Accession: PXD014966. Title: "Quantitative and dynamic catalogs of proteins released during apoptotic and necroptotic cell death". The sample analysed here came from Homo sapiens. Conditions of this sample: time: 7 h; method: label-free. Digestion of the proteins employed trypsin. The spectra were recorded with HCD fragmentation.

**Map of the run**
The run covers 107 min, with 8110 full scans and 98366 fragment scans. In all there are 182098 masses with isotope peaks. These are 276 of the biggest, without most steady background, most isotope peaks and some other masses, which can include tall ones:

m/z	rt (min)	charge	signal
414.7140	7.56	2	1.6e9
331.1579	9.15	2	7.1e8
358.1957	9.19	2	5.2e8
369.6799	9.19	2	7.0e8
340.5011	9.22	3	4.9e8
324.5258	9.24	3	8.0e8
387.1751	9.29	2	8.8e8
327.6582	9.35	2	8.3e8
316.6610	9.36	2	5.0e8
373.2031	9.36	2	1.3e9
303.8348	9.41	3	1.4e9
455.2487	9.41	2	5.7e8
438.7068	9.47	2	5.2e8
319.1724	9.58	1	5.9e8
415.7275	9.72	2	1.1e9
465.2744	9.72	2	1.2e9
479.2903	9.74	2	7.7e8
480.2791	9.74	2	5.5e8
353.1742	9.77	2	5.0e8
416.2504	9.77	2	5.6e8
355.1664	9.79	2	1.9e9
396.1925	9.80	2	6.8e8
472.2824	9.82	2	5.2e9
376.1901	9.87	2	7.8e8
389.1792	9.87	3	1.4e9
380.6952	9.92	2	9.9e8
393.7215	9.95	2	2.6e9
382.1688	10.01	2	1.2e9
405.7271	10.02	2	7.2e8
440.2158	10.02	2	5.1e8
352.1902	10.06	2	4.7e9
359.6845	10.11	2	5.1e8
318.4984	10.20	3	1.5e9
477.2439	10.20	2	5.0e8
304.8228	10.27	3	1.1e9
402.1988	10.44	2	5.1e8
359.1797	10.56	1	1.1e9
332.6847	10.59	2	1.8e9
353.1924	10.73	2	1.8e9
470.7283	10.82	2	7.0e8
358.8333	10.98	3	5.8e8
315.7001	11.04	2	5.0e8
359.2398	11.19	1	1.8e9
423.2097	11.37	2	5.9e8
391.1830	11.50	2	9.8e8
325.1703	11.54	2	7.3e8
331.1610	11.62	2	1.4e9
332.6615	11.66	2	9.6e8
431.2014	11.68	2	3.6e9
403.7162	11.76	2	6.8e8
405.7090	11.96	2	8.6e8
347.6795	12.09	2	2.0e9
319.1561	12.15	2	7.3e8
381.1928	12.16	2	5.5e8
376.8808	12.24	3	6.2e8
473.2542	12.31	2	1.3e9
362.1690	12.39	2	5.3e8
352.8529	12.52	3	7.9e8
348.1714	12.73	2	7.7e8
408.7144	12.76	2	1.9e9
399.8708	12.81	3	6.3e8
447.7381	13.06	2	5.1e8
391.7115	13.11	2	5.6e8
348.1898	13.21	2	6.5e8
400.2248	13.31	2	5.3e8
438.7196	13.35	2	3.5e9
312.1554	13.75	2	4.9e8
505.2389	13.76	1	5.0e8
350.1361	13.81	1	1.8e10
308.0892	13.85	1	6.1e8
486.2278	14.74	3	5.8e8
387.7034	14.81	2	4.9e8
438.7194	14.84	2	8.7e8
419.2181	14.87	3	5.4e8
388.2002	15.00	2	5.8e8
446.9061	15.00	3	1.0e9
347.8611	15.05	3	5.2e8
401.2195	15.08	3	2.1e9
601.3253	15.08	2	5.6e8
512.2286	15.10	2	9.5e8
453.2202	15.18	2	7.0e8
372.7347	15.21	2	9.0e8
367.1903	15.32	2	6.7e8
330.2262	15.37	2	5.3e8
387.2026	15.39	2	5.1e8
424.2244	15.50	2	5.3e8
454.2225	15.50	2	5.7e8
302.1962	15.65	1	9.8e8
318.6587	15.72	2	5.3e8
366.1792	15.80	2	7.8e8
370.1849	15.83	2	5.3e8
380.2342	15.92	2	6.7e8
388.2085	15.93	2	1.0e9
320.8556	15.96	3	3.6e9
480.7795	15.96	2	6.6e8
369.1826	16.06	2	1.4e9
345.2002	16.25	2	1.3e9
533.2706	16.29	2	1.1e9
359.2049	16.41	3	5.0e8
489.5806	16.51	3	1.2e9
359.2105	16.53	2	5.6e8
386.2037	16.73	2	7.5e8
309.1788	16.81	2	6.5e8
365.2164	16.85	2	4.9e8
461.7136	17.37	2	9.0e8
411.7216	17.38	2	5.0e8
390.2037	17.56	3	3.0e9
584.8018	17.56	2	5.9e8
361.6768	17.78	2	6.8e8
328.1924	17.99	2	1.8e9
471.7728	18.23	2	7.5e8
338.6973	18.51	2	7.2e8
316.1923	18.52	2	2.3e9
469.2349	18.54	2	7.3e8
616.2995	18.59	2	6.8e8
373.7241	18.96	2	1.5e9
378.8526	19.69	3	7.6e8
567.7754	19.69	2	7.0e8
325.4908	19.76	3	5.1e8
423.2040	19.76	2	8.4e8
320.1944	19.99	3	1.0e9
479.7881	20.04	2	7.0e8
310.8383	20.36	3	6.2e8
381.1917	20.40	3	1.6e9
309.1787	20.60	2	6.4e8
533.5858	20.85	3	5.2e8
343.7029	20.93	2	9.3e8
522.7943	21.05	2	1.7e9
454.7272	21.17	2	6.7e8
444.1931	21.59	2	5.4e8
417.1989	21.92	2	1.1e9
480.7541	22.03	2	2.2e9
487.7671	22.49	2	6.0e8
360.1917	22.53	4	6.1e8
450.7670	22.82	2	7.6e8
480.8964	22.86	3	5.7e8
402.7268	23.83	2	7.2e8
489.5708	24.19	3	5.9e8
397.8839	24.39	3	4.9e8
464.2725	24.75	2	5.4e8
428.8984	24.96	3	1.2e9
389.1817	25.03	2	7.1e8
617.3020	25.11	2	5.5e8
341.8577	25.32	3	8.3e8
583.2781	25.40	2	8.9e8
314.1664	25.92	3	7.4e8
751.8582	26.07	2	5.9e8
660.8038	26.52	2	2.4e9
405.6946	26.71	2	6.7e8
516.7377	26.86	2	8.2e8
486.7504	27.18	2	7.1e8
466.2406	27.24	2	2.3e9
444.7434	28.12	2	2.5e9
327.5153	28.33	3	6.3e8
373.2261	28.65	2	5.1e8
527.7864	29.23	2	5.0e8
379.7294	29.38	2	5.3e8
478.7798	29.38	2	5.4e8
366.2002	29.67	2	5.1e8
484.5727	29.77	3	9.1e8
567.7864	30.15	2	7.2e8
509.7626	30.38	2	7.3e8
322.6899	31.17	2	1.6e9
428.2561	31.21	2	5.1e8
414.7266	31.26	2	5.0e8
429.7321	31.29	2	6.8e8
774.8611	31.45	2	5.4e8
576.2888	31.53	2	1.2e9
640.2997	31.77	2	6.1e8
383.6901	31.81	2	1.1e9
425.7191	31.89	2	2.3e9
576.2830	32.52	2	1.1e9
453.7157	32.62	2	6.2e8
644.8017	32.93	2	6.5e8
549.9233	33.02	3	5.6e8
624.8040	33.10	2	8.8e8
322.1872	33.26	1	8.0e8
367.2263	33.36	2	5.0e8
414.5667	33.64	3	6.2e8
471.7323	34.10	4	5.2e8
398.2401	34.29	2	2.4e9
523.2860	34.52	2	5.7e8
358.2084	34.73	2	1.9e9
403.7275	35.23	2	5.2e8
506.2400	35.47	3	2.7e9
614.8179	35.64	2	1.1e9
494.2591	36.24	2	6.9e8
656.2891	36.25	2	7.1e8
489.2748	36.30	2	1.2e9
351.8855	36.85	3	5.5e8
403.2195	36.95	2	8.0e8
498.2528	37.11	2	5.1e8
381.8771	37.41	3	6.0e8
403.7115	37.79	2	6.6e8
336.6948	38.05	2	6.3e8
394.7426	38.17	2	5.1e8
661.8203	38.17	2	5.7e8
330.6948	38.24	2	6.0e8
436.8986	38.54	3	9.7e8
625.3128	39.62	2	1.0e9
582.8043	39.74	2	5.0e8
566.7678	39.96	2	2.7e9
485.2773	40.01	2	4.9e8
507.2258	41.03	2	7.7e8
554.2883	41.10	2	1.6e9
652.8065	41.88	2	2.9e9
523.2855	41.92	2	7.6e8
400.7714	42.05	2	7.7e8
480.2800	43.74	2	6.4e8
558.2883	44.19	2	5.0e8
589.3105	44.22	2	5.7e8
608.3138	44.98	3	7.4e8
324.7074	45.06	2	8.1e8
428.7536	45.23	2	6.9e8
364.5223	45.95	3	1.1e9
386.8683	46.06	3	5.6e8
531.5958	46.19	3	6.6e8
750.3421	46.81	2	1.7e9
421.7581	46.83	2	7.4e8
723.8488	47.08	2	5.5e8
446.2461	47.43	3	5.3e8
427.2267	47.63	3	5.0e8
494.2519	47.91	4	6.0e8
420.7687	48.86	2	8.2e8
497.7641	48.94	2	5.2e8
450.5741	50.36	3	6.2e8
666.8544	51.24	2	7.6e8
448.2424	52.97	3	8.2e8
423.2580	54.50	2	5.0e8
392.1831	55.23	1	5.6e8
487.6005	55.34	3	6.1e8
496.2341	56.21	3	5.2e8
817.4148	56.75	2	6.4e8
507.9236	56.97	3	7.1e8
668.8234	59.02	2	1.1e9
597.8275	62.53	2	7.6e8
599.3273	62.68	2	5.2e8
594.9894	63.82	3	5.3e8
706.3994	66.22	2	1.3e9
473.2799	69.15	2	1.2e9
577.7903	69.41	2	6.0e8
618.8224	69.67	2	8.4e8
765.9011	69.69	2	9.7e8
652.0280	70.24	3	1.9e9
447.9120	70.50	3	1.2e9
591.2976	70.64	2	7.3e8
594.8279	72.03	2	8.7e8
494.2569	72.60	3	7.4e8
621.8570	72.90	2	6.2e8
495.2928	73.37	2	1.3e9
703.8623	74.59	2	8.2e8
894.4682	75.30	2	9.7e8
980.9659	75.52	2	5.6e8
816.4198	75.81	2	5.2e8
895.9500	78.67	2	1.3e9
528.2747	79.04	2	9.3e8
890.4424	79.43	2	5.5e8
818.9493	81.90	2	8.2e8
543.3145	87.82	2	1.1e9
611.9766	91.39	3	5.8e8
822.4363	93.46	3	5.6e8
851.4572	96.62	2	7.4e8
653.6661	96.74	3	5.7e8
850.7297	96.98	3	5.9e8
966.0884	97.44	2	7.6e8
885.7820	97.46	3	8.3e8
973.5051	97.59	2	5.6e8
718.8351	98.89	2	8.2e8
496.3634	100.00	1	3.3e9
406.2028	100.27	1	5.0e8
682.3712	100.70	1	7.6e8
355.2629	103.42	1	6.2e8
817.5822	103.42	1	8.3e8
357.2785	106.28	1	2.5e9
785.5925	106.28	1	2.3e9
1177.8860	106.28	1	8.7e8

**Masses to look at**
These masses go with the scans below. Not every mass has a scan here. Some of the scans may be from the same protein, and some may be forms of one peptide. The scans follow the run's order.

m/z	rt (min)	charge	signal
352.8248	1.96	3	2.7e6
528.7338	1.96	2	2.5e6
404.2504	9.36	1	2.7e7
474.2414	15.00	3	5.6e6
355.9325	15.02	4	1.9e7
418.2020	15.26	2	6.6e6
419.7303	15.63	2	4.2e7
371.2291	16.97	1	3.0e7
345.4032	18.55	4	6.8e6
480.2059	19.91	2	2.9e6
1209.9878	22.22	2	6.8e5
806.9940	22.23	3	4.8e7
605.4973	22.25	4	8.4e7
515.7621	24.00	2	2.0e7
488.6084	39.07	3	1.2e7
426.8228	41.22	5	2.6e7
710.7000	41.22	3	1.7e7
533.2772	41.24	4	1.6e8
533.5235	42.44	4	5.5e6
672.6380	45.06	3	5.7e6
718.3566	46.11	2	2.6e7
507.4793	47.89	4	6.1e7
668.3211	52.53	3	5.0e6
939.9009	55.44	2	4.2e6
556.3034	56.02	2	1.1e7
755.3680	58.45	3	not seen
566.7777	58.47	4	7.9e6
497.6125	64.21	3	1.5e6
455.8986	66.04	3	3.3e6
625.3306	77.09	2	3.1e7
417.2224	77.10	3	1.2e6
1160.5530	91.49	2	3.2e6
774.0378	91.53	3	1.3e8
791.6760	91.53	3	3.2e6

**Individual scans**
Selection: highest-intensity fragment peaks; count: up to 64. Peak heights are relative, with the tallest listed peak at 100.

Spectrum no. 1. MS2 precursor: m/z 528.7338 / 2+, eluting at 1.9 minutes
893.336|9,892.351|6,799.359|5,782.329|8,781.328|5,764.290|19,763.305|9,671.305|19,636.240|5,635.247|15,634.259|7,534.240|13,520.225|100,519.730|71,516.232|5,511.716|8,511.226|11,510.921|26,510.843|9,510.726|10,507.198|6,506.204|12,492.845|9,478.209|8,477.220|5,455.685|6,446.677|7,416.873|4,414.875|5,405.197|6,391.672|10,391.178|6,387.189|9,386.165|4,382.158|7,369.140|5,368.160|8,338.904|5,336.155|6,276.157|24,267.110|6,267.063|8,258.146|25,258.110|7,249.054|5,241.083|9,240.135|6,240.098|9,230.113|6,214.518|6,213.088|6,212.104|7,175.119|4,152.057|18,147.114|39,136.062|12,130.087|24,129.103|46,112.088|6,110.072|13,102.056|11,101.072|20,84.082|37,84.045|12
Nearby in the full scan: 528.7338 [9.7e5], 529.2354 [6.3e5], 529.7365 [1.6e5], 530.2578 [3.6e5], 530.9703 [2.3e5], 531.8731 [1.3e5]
Marked peaks:
* 147.11 = y1
* 276.16 = y2
* 405.20 = y3
* 534.24 = y4
* 671.31 = y5
* 336.16 = y5²⁺
* 799.36 = y6
* 258.11 = b2
* 386.17 = b3
* 455.69 = b7²⁺
* 129.10 = y1-H2O
* 130.09 = y1-NH3
* 258.15 = y2-H2O
* 387.19 = y3-H2O
* 516.23 = y4-H2O
* 782.33 = y6-NH3
* 391.18 = y6-H2O²⁺
* 391.67 = y6-NH3²⁺
* 240.10 = b2-H2O
* 241.08 = b2-NH3
* 368.16 = b3-H2O
* 369.14 = b3-NH3
* 506.20 = b4-NH3
* 634.26 = b5-H2O
* 635.25 = b5-NH3
* 763.31 = b6-H2O
* 764.29 = b6-NH3
* 382.16 = b6-H2O²⁺
* 892.35 = b7-H2O
* 893.34 = b7-NH3
* 446.68 = b7-H2O²⁺
* 101.07 = a1
* 230.11 = a2
* 519.73 = prec-H2O²⁺
* 520.23 = prec-NH3²⁺
* 267.11 = internal-HE
* 84.05 = imm E-H2O
* 84.08 = imm K-NH3
* 102.06 = imm E
* 110.07 = imm H
Leading candidate: QEQHEEEK
Confidence: confident
Lower-ranked matches: n/a

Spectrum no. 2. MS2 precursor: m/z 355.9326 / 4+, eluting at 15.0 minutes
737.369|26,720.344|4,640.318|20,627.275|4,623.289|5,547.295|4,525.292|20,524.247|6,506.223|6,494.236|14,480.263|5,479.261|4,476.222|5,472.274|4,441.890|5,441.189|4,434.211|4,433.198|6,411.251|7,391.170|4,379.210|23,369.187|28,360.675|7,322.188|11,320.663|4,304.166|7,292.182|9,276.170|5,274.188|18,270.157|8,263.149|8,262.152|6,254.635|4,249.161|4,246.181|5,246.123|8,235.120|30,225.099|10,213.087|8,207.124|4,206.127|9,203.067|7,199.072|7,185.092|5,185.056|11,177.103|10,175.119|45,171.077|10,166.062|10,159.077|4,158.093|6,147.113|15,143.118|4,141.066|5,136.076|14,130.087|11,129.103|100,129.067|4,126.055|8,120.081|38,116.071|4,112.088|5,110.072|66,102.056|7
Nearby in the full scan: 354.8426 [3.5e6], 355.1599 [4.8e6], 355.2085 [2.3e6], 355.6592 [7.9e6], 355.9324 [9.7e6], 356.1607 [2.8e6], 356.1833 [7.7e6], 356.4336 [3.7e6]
Marked peaks:
* 175.12 = y1
* 274.19 = y2
* 411.25 = y3
* 206.13 = y3²⁺
* 525.29 = y4
* 263.15 = y4²⁺
* 640.32 = y5
* 320.66 = y5²⁺
* 737.37 = y6
* 369.19 = y6²⁺
* 441.89 = y11³⁺
* 235.12 = b2
* 158.09 = y1-NH3
* 254.64 = y4-NH3²⁺
* 623.29 = y5-NH3
* 720.34 = y6-NH3
* 360.68 = y6-NH3²⁺
* 391.17 = b4-H2O
* 207.12 = a2
* 185.09 = internal-PD-CO
* 213.09 = internal-PD
* 225.10 = internal-HS
* 276.17 = internal-FK
* 110.07 = imm H
* 112.09 = imm R-NH3
* 120.08 = imm F
Leading candidate: PHSSFKPDNHVR
Confidence: confident
Lower-ranked matches: n/a

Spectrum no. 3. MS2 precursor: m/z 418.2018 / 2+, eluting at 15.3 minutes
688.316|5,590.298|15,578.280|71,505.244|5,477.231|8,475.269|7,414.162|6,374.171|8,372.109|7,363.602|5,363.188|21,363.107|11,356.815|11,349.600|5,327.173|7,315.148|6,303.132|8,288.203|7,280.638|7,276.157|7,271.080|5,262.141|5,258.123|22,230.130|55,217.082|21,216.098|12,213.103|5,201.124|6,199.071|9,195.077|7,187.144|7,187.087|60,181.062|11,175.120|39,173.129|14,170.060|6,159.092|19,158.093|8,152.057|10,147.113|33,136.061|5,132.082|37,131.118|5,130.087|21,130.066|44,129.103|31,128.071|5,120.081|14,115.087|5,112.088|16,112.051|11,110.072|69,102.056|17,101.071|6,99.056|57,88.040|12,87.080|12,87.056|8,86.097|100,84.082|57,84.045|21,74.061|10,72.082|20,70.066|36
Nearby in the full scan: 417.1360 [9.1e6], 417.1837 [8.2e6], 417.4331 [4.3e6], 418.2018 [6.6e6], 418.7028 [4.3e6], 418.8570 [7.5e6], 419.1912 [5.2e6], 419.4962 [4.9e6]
Marked peaks:
* 147.11 = y1
* 276.16 = y2
* 363.19 = y3
* 477.23 = y4
* 578.28 = y5
* 258.12 = b2
* 129.10 = y1-H2O
* 130.09 = y1-NH3
* 280.64 = y5-H2O²⁺
* 374.17 = y6-NH3²⁺
* 230.13 = a2
* 303.13 = internal-TNS
* 74.06 = imm T
* 84.05 = imm E-H2O
* 84.08 = imm K-NH3
* 87.06 = imm N
* 102.06 = imm E
* 159.09 = imm W
Leading candidate: AWTNSEK
Confidence: confident
Lower-ranked matches: n/a

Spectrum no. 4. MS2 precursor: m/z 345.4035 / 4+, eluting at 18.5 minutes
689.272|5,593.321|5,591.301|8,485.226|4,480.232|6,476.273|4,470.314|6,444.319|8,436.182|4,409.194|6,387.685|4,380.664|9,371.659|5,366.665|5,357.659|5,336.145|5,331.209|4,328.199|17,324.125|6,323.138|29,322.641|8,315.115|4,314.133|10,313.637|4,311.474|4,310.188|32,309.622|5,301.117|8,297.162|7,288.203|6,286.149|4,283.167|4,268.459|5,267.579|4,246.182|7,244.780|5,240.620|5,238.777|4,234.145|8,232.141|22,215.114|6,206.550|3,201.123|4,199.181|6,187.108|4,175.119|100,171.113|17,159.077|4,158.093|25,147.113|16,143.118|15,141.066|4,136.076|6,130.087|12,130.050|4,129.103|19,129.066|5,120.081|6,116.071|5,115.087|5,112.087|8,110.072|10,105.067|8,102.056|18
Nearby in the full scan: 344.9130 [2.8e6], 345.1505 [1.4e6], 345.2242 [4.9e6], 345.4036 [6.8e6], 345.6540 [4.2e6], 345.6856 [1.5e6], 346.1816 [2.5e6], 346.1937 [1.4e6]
Marked peaks: no ion series assigned
Leading candidate: unknown

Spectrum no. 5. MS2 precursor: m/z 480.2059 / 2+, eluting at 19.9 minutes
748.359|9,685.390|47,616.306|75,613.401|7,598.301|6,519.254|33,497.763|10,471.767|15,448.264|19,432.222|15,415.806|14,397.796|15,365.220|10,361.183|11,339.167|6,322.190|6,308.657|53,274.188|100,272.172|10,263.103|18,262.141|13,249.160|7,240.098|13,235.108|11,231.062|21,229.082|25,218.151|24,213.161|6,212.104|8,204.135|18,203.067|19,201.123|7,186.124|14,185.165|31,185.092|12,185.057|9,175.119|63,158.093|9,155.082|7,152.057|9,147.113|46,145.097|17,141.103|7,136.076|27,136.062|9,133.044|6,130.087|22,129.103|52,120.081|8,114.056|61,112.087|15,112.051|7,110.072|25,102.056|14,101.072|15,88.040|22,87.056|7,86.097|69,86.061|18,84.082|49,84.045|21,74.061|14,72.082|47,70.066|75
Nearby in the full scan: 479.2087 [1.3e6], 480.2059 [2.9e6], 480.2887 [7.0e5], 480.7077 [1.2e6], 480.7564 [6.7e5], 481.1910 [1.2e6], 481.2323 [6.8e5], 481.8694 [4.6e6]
Marked peaks:
* 175.12 = y1
* 361.18 = y3
* 432.22 = y4
* 519.25 = y5
* 616.31 = y6
* 308.66 = y6²⁺
* 114.06 = b1
* 229.08 = b2
* 158.09 = y1-NH3
* 598.30 = y6-H2O
* 86.06 = a1
* 70.07 = imm P
* 88.04 = imm D
* 112.09 = imm R-NH3
Leading candidate: (ac)-ADDPSAADR
Confidence: confident
Lower-ranked matches: n/a

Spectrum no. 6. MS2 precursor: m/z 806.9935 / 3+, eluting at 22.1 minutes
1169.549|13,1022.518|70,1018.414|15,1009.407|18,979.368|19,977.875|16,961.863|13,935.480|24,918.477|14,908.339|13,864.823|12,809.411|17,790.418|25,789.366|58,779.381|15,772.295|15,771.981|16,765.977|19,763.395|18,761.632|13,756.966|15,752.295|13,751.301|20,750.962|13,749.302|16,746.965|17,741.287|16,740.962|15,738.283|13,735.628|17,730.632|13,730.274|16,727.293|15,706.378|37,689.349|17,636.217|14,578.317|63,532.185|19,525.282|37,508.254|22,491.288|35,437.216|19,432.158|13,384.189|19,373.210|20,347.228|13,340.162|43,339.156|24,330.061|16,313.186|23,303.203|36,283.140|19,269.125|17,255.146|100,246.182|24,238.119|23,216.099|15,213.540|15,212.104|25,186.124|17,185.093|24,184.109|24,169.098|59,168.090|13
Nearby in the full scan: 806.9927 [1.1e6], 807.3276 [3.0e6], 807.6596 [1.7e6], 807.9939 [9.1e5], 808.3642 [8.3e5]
Marked peaks:
* 246.18 = y2
* 347.23 = y3
* 491.29 = y5
* 578.32 = y6
* 706.38 = y7
* 935.48 = y9
* 1022.52 = y10
* 1169.55 = y11
* 741.29 = y14²⁺
* 1018.41 = y21²⁺
* 750.96 = y23³⁺
* 169.10 = b2
* 283.14 = b3
* 384.19 = b4
* 689.35 = y7-NH3
* 1009.41 = y21-H2O²⁺
* 255.15 = a3
* 216.10 = internal-ASG
* 751.30 = y23³⁺ M+1
Leading candidate: APNTPASGANGDGSM(ox)SQTQSGSTVK with an iron(III) ion in place of three protons (+52.911 Da) (unlocalised)
Confidence: probable
Lower-ranked matches: n/a

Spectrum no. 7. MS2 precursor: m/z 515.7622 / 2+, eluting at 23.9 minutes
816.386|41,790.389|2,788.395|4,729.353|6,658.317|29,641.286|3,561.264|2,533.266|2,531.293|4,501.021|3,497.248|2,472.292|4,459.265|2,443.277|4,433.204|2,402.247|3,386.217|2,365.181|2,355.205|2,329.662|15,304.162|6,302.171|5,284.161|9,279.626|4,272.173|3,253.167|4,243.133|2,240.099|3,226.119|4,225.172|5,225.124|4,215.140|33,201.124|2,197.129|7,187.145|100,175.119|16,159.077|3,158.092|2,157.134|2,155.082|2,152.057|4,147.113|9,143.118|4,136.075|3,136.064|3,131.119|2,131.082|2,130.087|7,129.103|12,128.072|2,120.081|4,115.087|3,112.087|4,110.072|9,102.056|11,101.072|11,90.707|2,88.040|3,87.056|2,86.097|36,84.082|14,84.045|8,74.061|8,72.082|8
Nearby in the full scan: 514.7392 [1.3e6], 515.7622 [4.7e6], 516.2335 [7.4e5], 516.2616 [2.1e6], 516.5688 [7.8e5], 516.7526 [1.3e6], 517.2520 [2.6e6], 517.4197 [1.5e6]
Marked peaks:
* 175.12 = y1
* 304.16 = y2
* 433.20 = y3
* 561.26 = y4
* 658.32 = y5
* 329.66 = y5²⁺
* 729.35 = y6
* 365.18 = y6²⁺
* 816.39 = y7
* 215.14 = b2
* 302.17 = b3
* 158.09 = y1-NH3
* 641.29 = y5-NH3
* 197.13 = b2-H2O
* 284.16 = b3-H2O
* 74.06 = a1
* 187.15 = a2
* 131.08 = internal-SA-CO
* 159.08 = internal-SA
* 201.12 = internal-LS
* 226.12 = internal-PQ
* 84.05 = imm E-H2O
* 86.10 = imm L/I
* 101.07 = imm Q
* 102.06 = imm E
* 112.09 = imm R-NH3
Leading candidate: TLSAPQEER
Confidence: confident
Lower-ranked matches: n/a

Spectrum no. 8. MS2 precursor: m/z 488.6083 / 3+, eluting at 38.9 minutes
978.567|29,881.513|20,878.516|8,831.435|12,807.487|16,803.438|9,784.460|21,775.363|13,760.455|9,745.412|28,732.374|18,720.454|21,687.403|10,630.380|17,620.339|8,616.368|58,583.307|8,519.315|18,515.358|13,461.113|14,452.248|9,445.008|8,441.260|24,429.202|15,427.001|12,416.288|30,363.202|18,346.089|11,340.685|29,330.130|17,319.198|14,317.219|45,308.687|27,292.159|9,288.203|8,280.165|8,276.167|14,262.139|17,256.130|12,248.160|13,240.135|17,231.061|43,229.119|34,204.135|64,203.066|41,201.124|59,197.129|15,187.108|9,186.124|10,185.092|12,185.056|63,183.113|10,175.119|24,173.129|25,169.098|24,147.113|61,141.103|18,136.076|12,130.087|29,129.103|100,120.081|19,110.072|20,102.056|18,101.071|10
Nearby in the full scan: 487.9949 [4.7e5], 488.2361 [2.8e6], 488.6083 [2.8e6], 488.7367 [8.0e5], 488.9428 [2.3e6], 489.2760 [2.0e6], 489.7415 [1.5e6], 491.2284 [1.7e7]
Marked peaks:
* 147.11 = y1
* 248.16 = y2
* 319.20 = y3
* 519.32 = y5
* 616.37 = y6
* 308.69 = y6²⁺
* 687.40 = y7
* 784.46 = y8
* 881.51 = y9
* 441.26 = y9²⁺
* 978.57 = y10
* 229.12 = b2
* 583.31 = b5
* 292.16 = b5²⁺
* 340.69 = b6²⁺
* 129.10 = y1-H2O
* 130.09 = y1-NH3
* 201.12 = a2
* 256.13 = internal-APS
* 363.20 = internal-PPPA
* 452.25 = internal-EKPP
* 102.06 = imm E
Leading candidate: VEEKPPPAPSIATK
Confidence: confident
Lower-ranked matches: n/a

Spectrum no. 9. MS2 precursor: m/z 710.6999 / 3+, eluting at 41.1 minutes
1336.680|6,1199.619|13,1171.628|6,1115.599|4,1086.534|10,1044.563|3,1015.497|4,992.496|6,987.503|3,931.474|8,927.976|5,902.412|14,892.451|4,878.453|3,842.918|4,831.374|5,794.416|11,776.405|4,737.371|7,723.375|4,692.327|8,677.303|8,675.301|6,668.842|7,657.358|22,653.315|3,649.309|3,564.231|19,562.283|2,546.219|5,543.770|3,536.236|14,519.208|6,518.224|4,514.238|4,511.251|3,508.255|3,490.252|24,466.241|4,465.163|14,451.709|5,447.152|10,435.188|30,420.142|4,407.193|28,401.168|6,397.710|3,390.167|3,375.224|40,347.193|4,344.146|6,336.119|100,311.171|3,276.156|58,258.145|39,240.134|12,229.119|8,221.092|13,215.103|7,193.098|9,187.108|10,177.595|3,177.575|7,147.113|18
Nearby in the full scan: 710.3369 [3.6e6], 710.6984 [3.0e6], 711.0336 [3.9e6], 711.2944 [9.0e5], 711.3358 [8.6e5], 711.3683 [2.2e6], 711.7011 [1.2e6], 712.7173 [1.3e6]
Marked peaks:
* 147.11 = y1
* 276.16 = y2
* 347.19 = y3
* 657.36 = y6
* 794.42 = y7
* 397.71 = y7²⁺
* 931.47 = y8
* 466.24 = y8²⁺
* 1044.56 = y9
* 1115.60 = y10
* 987.50 = y18²⁺
* 514.24 = b4
* 677.30 = b5
* 831.37 = b7
* 902.41 = b8
* 451.71 = b8²⁺
* 1015.50 = b9
* 508.26 = b9²⁺
* 1086.53 = b10
* 543.77 = b10²⁺
* 1199.62 = b11
* 1336.68 = b12
* 668.84 = b12²⁺
* 737.37 = b13²⁺
* 842.92 = b15²⁺
* 892.45 = b16²⁺
* 927.98 = b17²⁺
* 992.50 = b18²⁺
* 258.15 = y2-H2O
* 776.41 = y7-H2O
* 649.31 = a5
* 1171.63 = a11
* 311.17 = internal-PNV
* 511.25 = internal-PNVAE
Leading candidate: RDQNYPGAIAIHHPNVAEK
Confidence: confident
Lower-ranked matches: n/a

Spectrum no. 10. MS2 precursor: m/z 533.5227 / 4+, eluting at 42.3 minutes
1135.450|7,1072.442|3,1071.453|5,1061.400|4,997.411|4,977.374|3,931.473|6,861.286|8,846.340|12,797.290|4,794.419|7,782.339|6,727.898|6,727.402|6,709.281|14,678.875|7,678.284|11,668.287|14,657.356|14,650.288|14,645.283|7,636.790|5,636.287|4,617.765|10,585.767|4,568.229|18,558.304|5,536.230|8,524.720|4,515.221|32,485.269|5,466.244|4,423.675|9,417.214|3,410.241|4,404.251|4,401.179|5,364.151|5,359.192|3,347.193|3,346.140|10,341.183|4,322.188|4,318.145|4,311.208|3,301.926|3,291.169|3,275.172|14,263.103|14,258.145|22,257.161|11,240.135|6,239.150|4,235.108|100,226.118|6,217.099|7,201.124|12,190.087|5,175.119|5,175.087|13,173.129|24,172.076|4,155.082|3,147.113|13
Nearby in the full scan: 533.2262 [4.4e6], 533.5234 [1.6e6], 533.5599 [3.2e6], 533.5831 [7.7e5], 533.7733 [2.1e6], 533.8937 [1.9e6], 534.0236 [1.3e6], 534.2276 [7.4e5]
Compared with scan 9, this peptide measures about 0.98 Da heavier. Recurring here: scan 9's y1, y3, y6, y7, y8 and y8²⁺. Moved by the same mass: scan 9's b4 to 515.22, b5 to 678.28.
Marked peaks:
* 147.11 = y1
* 347.19 = y3
* 657.36 = y6
* 794.42 = y7
* 931.47 = y8
* 466.24 = y8²⁺
* 558.30 = y10²⁺
* 678.88 = y13²⁺
* 727.40 = y14²⁺
* 485.27 = y14³⁺
* 401.18 = b3
* 515.22 = b4
* 678.28 = b5
* 258.15 = y2-H2O
* 650.29 = a5
* 226.12 = internal-PGA
* 318.15 = internal-YPG
* 322.19 = internal-AIH
* 410.24 = internal-PGAIA
* 727.90 = y14²⁺ M+1
Leading candidate: RDQ(deam)NYPGAIAIHHPNVAEK
Confidence: likely
Lower-ranked matches: RDQN(deam)YPGAIAIHHPNVAEK [unlikely]
The fragments leave the site open.

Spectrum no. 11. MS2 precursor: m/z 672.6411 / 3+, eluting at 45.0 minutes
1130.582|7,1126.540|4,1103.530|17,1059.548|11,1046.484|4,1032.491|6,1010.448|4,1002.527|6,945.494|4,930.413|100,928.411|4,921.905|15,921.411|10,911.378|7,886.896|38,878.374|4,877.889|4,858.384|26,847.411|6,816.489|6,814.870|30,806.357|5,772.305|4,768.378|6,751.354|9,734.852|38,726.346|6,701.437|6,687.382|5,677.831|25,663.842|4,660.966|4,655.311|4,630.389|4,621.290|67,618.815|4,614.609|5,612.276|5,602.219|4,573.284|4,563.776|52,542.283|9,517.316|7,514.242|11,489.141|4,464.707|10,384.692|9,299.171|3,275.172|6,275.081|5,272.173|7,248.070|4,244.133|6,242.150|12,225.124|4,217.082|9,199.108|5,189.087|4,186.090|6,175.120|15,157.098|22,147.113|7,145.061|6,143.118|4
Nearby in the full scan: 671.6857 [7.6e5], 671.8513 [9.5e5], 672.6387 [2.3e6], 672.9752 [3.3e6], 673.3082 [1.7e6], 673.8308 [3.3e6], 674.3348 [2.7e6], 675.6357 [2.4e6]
Marked peaks:
* 175.12 = y1
* 542.28 = y5
* 768.38 = y7
* 384.69 = y7²⁺
* 928.41 = y8
* 464.71 = y8²⁺
* 514.24 = y9²⁺
* 1126.54 = y10
* 563.78 = y10²⁺
* 621.29 = y11²⁺
* 677.83 = y12²⁺
* 734.85 = y13²⁺
* 814.87 = y14²⁺
* 858.38 = y15²⁺
* 886.90 = y16²⁺
* 930.41 = y17²⁺
* 157.10 = b2
* 244.13 = b3
* 751.35 = y7-NH3
* 911.38 = y8-NH3
* 1010.45 = y9-NH3
* 726.35 = y13-NH3²⁺
* 806.36 = y14-NH3²⁺
* 877.89 = y16-H2O²⁺
* 878.37 = y16-NH3²⁺
* 921.91 = y17-NH3²⁺
* 145.06 = internal-SG
* 248.07 = internal-SC(cam)
* 275.08 = internal-C(cam)N
Leading candidate: GVSGSC(cam)NIDVVC(cam)PEGD(-h2o)GRR
Confidence: likely
Lower-ranked matches: n/a

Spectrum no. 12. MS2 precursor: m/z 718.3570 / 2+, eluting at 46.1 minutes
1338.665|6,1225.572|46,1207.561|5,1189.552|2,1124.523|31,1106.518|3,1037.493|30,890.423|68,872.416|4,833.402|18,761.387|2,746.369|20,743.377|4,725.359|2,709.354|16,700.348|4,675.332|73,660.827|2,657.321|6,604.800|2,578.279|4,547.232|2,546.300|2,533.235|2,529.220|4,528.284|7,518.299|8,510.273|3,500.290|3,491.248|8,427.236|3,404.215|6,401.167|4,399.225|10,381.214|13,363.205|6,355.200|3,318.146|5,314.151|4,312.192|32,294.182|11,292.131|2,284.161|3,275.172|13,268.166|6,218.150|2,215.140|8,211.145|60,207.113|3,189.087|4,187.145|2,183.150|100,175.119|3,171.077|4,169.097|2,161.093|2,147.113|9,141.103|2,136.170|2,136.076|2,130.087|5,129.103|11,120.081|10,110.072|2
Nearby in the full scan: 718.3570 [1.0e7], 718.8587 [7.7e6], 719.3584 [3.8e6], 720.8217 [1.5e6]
Marked peaks:
* 147.11 = y1
* 218.15 = y2
* 275.17 = y3
* 404.22 = y4
* 491.25 = y5
* 578.28 = y6
* 675.33 = y7
* 746.37 = y8
* 833.40 = y9
* 890.42 = y10
* 1037.49 = y11
* 1124.52 = y12
* 1225.57 = y13
* 1338.67 = y14
* 211.15 = b2
* 312.19 = b3
* 399.23 = b4
* 761.39 = b8
* 129.10 = y1-H2O
* 130.09 = y1-NH3
* 657.32 = y7-H2O
* 872.42 = y10-H2O
* 1106.52 = y12-H2O
* 1207.56 = y13-H2O
* 660.83 = y14-H2O²⁺
* 294.18 = b3-H2O
* 381.21 = b4-H2O
* 528.28 = b5-H2O
* 743.38 = b8-H2O
* 183.15 = a2
* 709.35 = prec-H2O²⁺
* 141.10 = internal-AP-CO
* 161.09 = internal-TS-CO
* 169.10 = internal-AP
* 171.08 = internal-TS-H2O
* 187.15 = internal-LT-CO
* 189.09 = internal-TS
* 215.14 = internal-LT
* 292.13 = internal-SFG
* 401.17 = internal-PSSE
* 120.08 = imm F
Leading candidate: PLTSFGSAPSSEGAK
Confidence: confident
Lower-ranked matches: n/a

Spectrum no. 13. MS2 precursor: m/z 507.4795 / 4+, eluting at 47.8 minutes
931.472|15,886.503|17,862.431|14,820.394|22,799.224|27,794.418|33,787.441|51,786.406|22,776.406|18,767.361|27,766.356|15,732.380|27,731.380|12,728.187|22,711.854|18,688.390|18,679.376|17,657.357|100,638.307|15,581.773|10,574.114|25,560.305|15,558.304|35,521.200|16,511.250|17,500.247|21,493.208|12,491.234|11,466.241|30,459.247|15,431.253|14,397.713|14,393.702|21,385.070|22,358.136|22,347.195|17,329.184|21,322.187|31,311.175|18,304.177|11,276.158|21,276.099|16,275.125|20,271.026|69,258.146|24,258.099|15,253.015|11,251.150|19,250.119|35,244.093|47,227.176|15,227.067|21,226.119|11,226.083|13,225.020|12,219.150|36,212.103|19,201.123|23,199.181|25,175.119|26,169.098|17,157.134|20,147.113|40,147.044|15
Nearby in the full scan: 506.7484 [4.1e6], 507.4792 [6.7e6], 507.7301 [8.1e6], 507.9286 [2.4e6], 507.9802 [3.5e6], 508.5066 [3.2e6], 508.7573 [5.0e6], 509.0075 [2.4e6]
Marked peaks: no ion series assigned
Leading candidate: no reliable match

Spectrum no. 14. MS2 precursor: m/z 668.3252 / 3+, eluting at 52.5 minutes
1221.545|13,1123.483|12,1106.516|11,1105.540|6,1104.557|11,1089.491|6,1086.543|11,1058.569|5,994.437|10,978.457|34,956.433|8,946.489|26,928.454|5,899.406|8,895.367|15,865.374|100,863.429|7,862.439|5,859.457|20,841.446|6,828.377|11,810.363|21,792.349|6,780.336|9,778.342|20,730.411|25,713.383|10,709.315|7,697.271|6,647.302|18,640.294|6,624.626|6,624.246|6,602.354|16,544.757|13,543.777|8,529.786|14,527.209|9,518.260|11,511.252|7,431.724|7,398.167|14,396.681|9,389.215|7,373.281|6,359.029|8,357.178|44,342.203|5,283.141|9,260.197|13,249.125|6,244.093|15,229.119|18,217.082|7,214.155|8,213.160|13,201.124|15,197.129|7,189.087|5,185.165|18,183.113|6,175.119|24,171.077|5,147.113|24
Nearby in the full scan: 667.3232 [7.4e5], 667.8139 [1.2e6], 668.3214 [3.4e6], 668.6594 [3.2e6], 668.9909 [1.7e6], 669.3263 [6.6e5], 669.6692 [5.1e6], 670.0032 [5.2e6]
Marked peaks:
* 147.11 = y1
* 260.20 = y2
* 373.28 = y3
* 602.35 = y5
* 730.41 = y6
* 859.46 = y7
* 946.49 = y8
* 1104.56 = y10
* 511.25 = b5
* 640.29 = b6
* 828.38 = b8
* 899.41 = b9
* 956.43 = b10
* 713.38 = y6-NH3
* 841.45 = y7-H2O
* 1086.54 = y10-H2O
* 543.78 = y10-H2O²⁺
* 709.32 = b7-H2O
* 810.36 = b8-H2O
* 283.14 = internal-PGQ
* 342.20 = internal-DIL
* 398.17 = internal-PGQD
* 527.21 = internal-PGQDE
Leading candidate: LPGQDESTAGTSEQNDILK
Confidence: confident
Lower-ranked matches: n/a

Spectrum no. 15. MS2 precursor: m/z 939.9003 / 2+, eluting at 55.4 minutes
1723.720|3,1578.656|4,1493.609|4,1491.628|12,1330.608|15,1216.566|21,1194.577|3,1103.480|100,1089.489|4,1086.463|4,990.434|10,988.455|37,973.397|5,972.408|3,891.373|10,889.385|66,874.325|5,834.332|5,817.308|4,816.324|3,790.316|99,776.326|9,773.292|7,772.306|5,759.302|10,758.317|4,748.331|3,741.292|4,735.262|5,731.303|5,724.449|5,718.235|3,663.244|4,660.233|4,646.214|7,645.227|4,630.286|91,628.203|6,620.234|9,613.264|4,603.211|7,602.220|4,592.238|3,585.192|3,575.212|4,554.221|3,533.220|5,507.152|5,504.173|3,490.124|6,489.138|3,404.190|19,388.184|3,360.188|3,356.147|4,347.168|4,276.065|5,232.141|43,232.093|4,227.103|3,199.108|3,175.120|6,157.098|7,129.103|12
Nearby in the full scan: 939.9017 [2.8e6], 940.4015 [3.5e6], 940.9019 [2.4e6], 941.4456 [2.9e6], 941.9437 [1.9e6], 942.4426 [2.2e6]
Marked peaks:
* 175.12 = y1
* 232.14 = y2
* 347.17 = y3
* 404.19 = y4
* 630.29 = y6
* 790.32 = y7
* 889.39 = y8
* 988.46 = y9
* 1103.48 = y10
* 1216.57 = y11
* 1491.63 = y13
* 1578.66 = y14
* 157.10 = b2
* 388.18 = b5
* 663.24 = b7
* 776.33 = b8
* 1089.49 = b11
* 613.26 = y6-NH3
* 772.31 = y7-H2O
* 773.29 = y7-NH3
* 1086.46 = y10-NH3
* 645.23 = b7-H2O
* 646.21 = b7-NH3
* 758.32 = b8-H2O
* 759.30 = b8-NH3
* 874.33 = b9-NH3
* 972.41 = b10-H2O
* 973.40 = b10-NH3
* 129.10 = a2
* 360.19 = a5
* 748.33 = a8
* 199.11 = internal-PE-CO
* 227.10 = internal-PE
* 232.09 = internal-SGS
* 276.07 = internal-C(cam)N(deam)
* 504.17 = internal-C(cam)N(deam)ID
Leading candidate: GVSGSC(cam)N(deam)IDVVC(cam)PEGDGR
Confidence: confident
Lower-ranked matches: n/a

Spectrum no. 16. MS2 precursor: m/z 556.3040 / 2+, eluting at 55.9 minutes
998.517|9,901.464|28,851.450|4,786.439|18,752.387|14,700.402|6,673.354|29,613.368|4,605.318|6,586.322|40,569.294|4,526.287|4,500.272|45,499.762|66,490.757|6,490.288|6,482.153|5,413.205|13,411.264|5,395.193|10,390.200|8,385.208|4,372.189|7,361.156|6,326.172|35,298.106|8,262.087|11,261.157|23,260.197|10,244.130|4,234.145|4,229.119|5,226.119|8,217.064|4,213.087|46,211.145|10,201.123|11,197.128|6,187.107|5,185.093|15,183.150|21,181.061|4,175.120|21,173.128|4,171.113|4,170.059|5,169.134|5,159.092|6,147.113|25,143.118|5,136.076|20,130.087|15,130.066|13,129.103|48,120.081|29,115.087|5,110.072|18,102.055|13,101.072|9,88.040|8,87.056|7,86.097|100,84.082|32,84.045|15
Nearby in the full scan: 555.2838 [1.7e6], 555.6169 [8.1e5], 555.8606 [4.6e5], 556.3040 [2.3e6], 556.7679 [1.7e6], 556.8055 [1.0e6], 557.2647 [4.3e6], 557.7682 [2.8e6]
Marked peaks:
* 147.11 = y1
* 261.16 = y2
* 390.20 = y3
* 586.32 = y5
* 673.35 = y6
* 786.44 = y7
* 901.46 = y8
* 998.52 = y9
* 499.76 = y9²⁺
* 211.15 = b2
* 326.17 = b3
* 526.29 = b5
* 851.45 = b8
* 129.10 = y1-H2O
* 130.09 = y1-NH3
* 244.13 = y2-NH3
* 372.19 = y3-H2O
* 569.29 = y5-NH3
* 385.21 = y7-NH3²⁺
* 490.76 = y9-H2O²⁺
* 183.15 = a2
* 169.13 = internal-PV-CO
* 173.13 = internal-LS-CO
* 185.09 = internal-SP
* 197.13 = internal-PV
* 201.12 = internal-LS
* 213.09 = internal-PD
* 229.12 = internal-DL
* 413.21 = internal-PDLS
* 84.05 = imm E-H2O
* 84.08 = imm K-NH3
* 86.10 = imm L/I
* 87.06 = imm N
* 88.04 = imm D
* 102.06 = imm E
Leading candidate: LPDLSPVENK
Confidence: confident
Lower-ranked matches: n/a
Likely interfering peptide: M(ox)NVFDTELK/2 at m/z 556.77, with y2 260.20, b2 262.09, b3 361.16, y4 490.29, y5 605.32, y6 752.39

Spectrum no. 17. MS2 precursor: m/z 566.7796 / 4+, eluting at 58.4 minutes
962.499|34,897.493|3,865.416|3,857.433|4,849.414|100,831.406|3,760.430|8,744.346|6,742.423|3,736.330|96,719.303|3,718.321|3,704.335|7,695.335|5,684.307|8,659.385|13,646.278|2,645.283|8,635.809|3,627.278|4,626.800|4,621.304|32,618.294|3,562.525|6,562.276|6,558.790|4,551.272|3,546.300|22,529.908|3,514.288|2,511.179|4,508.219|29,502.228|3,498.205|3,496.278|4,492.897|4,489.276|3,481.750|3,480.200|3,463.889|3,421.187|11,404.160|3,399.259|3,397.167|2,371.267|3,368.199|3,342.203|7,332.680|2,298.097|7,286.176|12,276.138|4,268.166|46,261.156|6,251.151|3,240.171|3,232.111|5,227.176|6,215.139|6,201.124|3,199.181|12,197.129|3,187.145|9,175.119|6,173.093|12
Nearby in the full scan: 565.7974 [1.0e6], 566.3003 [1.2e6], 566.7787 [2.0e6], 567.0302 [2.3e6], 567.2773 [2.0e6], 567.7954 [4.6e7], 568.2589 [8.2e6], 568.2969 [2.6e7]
Marked peaks:
* 175.12 = y1
* 489.28 = y4
* 546.30 = y5
* 659.39 = y6
* 760.43 = y7
* 897.49 = y8
* 635.81 = y11²⁺
* 704.34 = y12²⁺
* 298.10 = b2
* 397.17 = b3
* 645.28 = b5
* 744.35 = b6
* 857.43 = b7
* 562.28 = b9²⁺
* 626.80 = b10²⁺
* 684.31 = b11²⁺
* 502.23 = b12³⁺
* 742.42 = y7-H2O
* 695.34 = y12-H2O²⁺
* 480.20 = b4-H2O
* 627.28 = b5-H2O
* 562.53 = prec-NH3⁴⁺
* 511.18 = internal-HEED
Leading candidate: HC(cam)VTFVLHEEDHTLGNSLR
Confidence: confident
Lower-ranked matches: n/a

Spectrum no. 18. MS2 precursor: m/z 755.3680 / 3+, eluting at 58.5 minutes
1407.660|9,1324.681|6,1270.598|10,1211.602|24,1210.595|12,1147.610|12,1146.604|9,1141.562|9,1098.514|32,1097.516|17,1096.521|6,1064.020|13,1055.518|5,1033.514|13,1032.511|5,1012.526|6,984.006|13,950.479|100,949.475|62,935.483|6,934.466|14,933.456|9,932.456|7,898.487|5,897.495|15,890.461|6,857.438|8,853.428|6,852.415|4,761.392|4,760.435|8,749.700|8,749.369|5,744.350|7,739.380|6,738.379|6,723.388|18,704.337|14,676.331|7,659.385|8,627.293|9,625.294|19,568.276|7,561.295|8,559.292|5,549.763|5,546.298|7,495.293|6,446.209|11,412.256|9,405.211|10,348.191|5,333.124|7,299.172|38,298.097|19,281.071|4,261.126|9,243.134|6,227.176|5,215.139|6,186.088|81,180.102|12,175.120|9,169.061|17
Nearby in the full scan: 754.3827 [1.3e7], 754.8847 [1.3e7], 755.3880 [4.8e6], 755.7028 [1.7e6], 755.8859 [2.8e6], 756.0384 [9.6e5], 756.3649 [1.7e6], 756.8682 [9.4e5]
Same neutral mass as scan 17, in a different charge state and at about the same time. Shared peaks include scan 17's b6, b7, y1, y5, y6, y7, y8 and y12²⁺.
Marked peaks:
* 175.12 = y1
* 546.30 = y5
* 659.39 = y6
* 760.44 = y7
* 897.50 = y8
* 1012.53 = y9
* 1141.56 = y10
* 1270.60 = y11
* 1407.66 = y12
* 704.34 = y12²⁺
* 934.47 = y16²⁺
* 984.01 = y17²⁺
* 1064.02 = y18²⁺
* 298.10 = b2
* 744.35 = b6
* 857.44 = b7
* 627.29 = y11-NH3²⁺
* 1055.52 = y18-NH3²⁺
* 749.37 = prec-H2O³⁺
* 749.70 = prec-NH3³⁺
Leading candidate: HC(cam)VTFVLHEEDHTLGNSLR
Confidence: confident
Lower-ranked matches: n/a
Likely interfering peptide: GQILM(ox)PNIGYGSNK/2 at m/z 754.38, with b2 186.09, b3 299.17, y3 348.19, y4 405.21, b4 412.26, b5 559.29, y5 568.28, y6 625.29, y7 738.38, y9 949.48

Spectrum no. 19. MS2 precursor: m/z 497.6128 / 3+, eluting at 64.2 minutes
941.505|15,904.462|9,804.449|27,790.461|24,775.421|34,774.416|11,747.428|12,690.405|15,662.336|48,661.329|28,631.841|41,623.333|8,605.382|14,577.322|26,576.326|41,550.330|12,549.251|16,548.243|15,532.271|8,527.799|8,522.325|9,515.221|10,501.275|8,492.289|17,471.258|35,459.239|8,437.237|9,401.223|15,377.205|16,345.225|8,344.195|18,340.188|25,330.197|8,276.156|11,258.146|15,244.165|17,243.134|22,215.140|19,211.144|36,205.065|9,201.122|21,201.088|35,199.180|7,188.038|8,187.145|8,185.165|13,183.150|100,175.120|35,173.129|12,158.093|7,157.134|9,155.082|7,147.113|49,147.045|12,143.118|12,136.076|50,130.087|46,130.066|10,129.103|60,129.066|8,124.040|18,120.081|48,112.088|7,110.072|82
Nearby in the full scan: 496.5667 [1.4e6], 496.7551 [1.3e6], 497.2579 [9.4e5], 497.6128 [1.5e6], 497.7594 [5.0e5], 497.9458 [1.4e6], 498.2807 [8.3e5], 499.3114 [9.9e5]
Marked peaks:
* 147.11 = y1
* 276.16 = y2
* 377.21 = y3
* 577.32 = y5
* 690.41 = y6
* 804.45 = y7
* 941.51 = y8
* 471.26 = y8²⁺
* 527.80 = y9²⁺
* 576.33 = y10²⁺
* 211.14 = b2
* 340.19 = b3
* 437.24 = b4
* 550.33 = b5
* 344.20 = b6²⁺
* 501.28 = b9²⁺
* 129.10 = y1-H2O
* 130.09 = y1-NH3
* 258.15 = y2-H2O
* 631.84 = y11-H2O²⁺
* 183.15 = a2
* 173.13 = internal-LS-CO
* 187.15 = internal-LT-CO
* 201.12 = internal-LS
* 215.14 = internal-LT
* 243.13 = internal-IE
* 110.07 = imm H
Leading candidate: PIEPLHNLSLTEK
Confidence: confident
Lower-ranked matches: n/a

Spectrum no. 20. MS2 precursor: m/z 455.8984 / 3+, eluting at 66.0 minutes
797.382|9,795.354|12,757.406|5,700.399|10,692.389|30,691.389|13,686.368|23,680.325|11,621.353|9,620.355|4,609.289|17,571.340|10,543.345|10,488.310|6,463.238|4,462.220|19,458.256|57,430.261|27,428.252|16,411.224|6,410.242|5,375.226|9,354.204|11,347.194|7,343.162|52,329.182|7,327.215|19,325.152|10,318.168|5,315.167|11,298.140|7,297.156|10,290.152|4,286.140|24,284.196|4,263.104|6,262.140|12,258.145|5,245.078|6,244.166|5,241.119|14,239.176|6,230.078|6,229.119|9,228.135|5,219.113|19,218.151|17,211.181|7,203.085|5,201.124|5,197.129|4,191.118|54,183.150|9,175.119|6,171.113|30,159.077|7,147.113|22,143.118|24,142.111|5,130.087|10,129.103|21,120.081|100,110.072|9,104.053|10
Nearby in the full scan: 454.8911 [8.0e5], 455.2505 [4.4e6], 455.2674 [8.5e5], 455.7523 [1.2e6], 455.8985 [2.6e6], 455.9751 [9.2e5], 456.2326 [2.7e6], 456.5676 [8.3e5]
Marked peaks:
* 147.11 = y1
* 218.15 = y2
* 347.19 = y3
* 462.22 = y4
* 609.29 = y5
* 680.33 = y6
* 795.35 = y7
* 327.22 = b3
* 458.26 = b4
* 571.34 = b5
* 686.37 = b6
* 757.41 = b7
* 129.10 = y1-H2O
* 130.09 = y1-NH3
* 201.12 = y2-NH3
* 329.18 = y3-H2O
* 430.26 = a4
* 543.35 = a5
* 104.05 = imm M
* 120.08 = imm F
Leading candidate: RLGMIDAFDEAK
Confidence: confident
Lower-ranked matches: n/a

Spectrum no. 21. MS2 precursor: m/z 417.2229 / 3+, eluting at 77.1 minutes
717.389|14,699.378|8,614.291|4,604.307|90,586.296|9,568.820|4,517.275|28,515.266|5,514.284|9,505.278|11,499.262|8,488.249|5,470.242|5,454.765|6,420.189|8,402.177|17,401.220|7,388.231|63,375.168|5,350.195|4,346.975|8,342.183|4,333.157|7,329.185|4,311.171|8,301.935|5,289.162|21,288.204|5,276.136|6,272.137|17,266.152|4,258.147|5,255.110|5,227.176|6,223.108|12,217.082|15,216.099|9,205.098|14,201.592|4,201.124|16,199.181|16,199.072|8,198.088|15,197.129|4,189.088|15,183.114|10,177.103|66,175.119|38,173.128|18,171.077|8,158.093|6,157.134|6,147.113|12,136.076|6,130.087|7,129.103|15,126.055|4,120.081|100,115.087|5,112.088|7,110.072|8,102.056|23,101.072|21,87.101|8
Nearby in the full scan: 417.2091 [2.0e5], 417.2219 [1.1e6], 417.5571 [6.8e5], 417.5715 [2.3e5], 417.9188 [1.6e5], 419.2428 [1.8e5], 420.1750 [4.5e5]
Marked peaks:
* 175.12 = y1
* 289.16 = y2
* 388.23 = y3
* 517.28 = y4
* 604.31 = y5
* 717.39 = y6
* 205.10 = b2
* 333.16 = b3
* 420.19 = b4
* 158.09 = y1-NH3
* 272.14 = y2-NH3
* 499.26 = y4-H2O
* 586.30 = y5-H2O
* 699.38 = y6-H2O
* 350.20 = y6-H2O²⁺
* 514.28 = y9-H2O²⁺
* 402.18 = b4-H2O
* 515.27 = b5-H2O
* 177.10 = a2
* 173.13 = internal-SL-CO
* 183.11 = internal-SL-H2O
* 189.09 = internal-SE-CO
* 198.09 = internal-QS-H2O
* 199.07 = internal-SE-H2O
* 199.18 = internal-LL-CO
* 201.12 = internal-SL
* 216.10 = internal-QS
* 217.08 = internal-SE
* 227.18 = internal-LL
* 276.14 = internal-FQ
* 311.17 = internal-QSL-H2O
* 329.19 = internal-QSL
* 101.07 = imm Q
* 102.06 = imm E
* 112.09 = imm R-NH3
* 120.08 = imm F
Leading candidate: GFQSLLSEVNR
Confidence: confident
Lower-ranked matches: n/a

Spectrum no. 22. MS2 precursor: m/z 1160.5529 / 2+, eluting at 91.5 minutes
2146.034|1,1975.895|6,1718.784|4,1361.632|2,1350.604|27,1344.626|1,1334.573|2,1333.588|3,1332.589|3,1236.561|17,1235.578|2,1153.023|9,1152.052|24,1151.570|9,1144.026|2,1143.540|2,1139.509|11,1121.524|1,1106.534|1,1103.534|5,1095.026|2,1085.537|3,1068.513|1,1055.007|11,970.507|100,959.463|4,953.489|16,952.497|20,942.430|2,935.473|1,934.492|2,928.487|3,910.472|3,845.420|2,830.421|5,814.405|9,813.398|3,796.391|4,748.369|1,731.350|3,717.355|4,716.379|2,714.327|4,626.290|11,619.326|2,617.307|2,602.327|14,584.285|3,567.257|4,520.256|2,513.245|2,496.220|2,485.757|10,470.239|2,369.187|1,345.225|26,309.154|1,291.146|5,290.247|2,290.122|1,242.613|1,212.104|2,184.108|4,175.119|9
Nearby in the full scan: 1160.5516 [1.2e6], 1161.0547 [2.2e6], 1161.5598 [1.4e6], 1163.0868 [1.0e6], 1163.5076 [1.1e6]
Marked peaks:
* 175.12 = y1
* 345.23 = y3
* 602.33 = y6
* 717.36 = y7
* 970.51 = y9
* 1085.54 = y10
* 1055.01 = y19²⁺
* 1103.53 = y20²⁺
* 212.10 = b2
* 309.15 = b3
* 513.25 = b5
* 584.29 = b6
* 731.35 = b7
* 830.42 = b8
* 959.46 = b9
* 1106.53 = b10
* 1235.58 = b11
* 1350.60 = b12
* 1718.78 = b15
* 1975.90 = b18
* 952.50 = y9-H2O
* 953.49 = y9-NH3
* 1068.51 = y10-NH3
* 1344.63 = y12-NH3
* 1095.03 = y20-NH3²⁺
* 291.15 = b3-H2O
* 496.22 = b5-NH3
* 567.26 = b6-NH3
* 714.33 = b7-NH3
* 813.40 = b8-NH3
* 942.43 = b9-NH3
* 1332.59 = b12-H2O
* 1333.59 = b12-NH3
* 184.11 = a2
* 1152.05 = prec-NH3²⁺
* 369.19 = internal-DPR
* 470.24 = internal-PPGFA
* 520.26 = internal-PGFAF
* 617.31 = internal-PPGFAF
* 619.33 = internal-PGFAFV
* 626.29 = internal-PRDAAD
Leading candidate: NPPGFAFVEFEDPRDAADAVR
Confidence: confident
Lower-ranked matches: n/a

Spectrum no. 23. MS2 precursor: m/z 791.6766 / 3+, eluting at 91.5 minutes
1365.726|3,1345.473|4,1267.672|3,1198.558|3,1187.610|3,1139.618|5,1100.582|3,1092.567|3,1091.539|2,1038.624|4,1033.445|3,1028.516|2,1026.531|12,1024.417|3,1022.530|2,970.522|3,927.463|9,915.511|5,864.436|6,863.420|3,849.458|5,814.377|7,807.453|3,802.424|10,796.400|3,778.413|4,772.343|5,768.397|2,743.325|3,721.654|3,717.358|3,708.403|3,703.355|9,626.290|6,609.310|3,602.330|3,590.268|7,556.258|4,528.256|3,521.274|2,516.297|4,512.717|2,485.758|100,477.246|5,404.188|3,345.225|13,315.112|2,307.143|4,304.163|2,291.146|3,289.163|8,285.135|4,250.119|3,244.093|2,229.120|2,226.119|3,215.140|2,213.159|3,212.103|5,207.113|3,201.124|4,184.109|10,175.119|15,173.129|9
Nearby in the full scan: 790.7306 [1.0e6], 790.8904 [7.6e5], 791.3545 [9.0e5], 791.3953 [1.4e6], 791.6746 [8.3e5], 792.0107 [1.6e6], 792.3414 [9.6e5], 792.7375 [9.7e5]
Marked peaks:
* 175.12 = y1
* 345.23 = y3
* 602.33 = y6
* 717.36 = y7
* 970.52 = y9
* 485.76 = y9²⁺
* 212.10 = b2
* 477.25 = y9-NH3²⁺
* 1024.42 = y18-NH3²⁺
* 291.15 = b3-H2O
* 184.11 = a2
* 626.29 = internal-PRDAAD
Leading candidate: NPPGFAFVEFEDPRDAADAVR and an iron(III) ion in place of three protons (+52.911 Da), position not fixed by the fragments
Confidence: possible
Lower-ranked matches: n/a

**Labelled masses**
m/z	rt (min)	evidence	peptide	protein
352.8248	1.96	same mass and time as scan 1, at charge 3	QEQHEEEK	PRRC2C
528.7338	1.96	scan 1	QEQHEEEK	PRRC2C
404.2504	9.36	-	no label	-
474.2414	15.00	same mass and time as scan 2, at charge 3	PHSSFKPDNHVR	PRRC2C
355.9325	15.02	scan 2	PHSSFKPDNHVR	PRRC2C
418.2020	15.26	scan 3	AWTNSEK	SERPINB8
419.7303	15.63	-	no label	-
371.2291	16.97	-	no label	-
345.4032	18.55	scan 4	no label	-
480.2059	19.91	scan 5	(ac)-ADDPSAADR	ETF1
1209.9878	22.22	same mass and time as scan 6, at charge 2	APNTPASGANGDGSM(ox)SQTQSGSTVK plus an iron(III) ion in place of three protons (+52.911 Da), site not determined	Protease 1 (P15636) of Achromobacter lyticus, a contaminant
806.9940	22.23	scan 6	APNTPASGANGDGSM(ox)SQTQSGSTVK, carrying an iron(III) ion in place of three protons (+52.911 Da) at an undetermined site	Protease 1 (P15636) of Achromobacter lyticus, a contaminant
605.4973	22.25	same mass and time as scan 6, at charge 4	APNTPASGANGDGSM(ox)SQTQSGSTVK, carrying an iron(III) ion in place of three protons (+52.911 Da) at an undetermined site	Protease 1 (P15636) of Achromobacter lyticus, a contaminant
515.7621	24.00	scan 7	TLSAPQEER	PRRC2C
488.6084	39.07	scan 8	VEEKPPPAPSIATK	PRRC2C
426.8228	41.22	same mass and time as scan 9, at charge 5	RDQNYPGAIAIHHPNVAEK	Protease 1 (P15636) of Achromobacter lyticus, a contaminant
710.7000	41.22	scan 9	RDQNYPGAIAIHHPNVAEK	Protease 1 (P15636) of Achromobacter lyticus, a contaminant
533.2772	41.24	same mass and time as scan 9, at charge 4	RDQNYPGAIAIHHPNVAEK	Protease 1 (P15636) of Achromobacter lyticus, a contaminant
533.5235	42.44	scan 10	RDQ(deam)NYPGAIAIHHPNVAEK (site uncertain)	Protease 1 (P15636) of Achromobacter lyticus, a contaminant
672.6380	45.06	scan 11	GVSGSC(cam)NIDVVC(cam)PEGD(-h2o)GRR (uncertain)	Protease 1 (P15636) of Achromobacter lyticus, a contaminant, if the peptide is right
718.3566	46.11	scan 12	PLTSFGSAPSSEGAK	PRRC2C
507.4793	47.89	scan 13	no label	-
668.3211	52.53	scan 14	LPGQDESTAGTSEQNDILK	PRRC2C
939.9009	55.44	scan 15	GVSGSC(cam)N(deam)IDVVC(cam)PEGDGR	Protease 1 (P15636) of Achromobacter lyticus, a contaminant
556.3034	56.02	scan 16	LPDLSPVENK	PRRC2C
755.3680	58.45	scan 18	HC(cam)VTFVLHEEDHTLGNSLR	POLR1D
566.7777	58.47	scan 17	HC(cam)VTFVLHEEDHTLGNSLR	POLR1D
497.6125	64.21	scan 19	PIEPLHNLSLTEK	ZBTB21
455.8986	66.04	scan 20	RLGMIDAFDEAK	SERPINB8
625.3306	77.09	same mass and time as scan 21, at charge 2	GFQSLLSEVNR	SERPINB8
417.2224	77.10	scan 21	GFQSLLSEVNR	SERPINB8
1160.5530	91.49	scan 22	NPPGFAFVEFEDPRDAADAVR	SRSF3
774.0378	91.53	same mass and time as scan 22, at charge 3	NPPGFAFVEFEDPRDAADAVR	SRSF3
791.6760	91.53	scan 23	NPPGFAFVEFEDPRDAADAVR with an iron(III) ion in place of three protons (+52.911 Da) (unlocalised) (only a guess)	SRSF3, if the peptide is right

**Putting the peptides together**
- Scans 1, 2, 7, 8, 12, 14 and 16: 7 peptides of Protein PRRC2C (PRRC2C, Q9Y520). These scans cover residues 88-95, 197-215, 903-911, 1301-1312, 2026-2040, 2101-2110 and 2864-2877 of its 2896 residues.
- Scans 3, 20 and 21: 3 peptides of Serpin B8 (SERPINB8, P50452). These scans cover residues 69-79, 252-258 and 285-296 of its 374 residues.
- Scans 6, 9, 10 and 15: 3 peptides of Protease 1 (P15636, Achromobacter lyticus), a common contaminant. These scans cover residues 206-223, 287-311 and 342-360 of its 653 residues. Scan 11 may belong here too.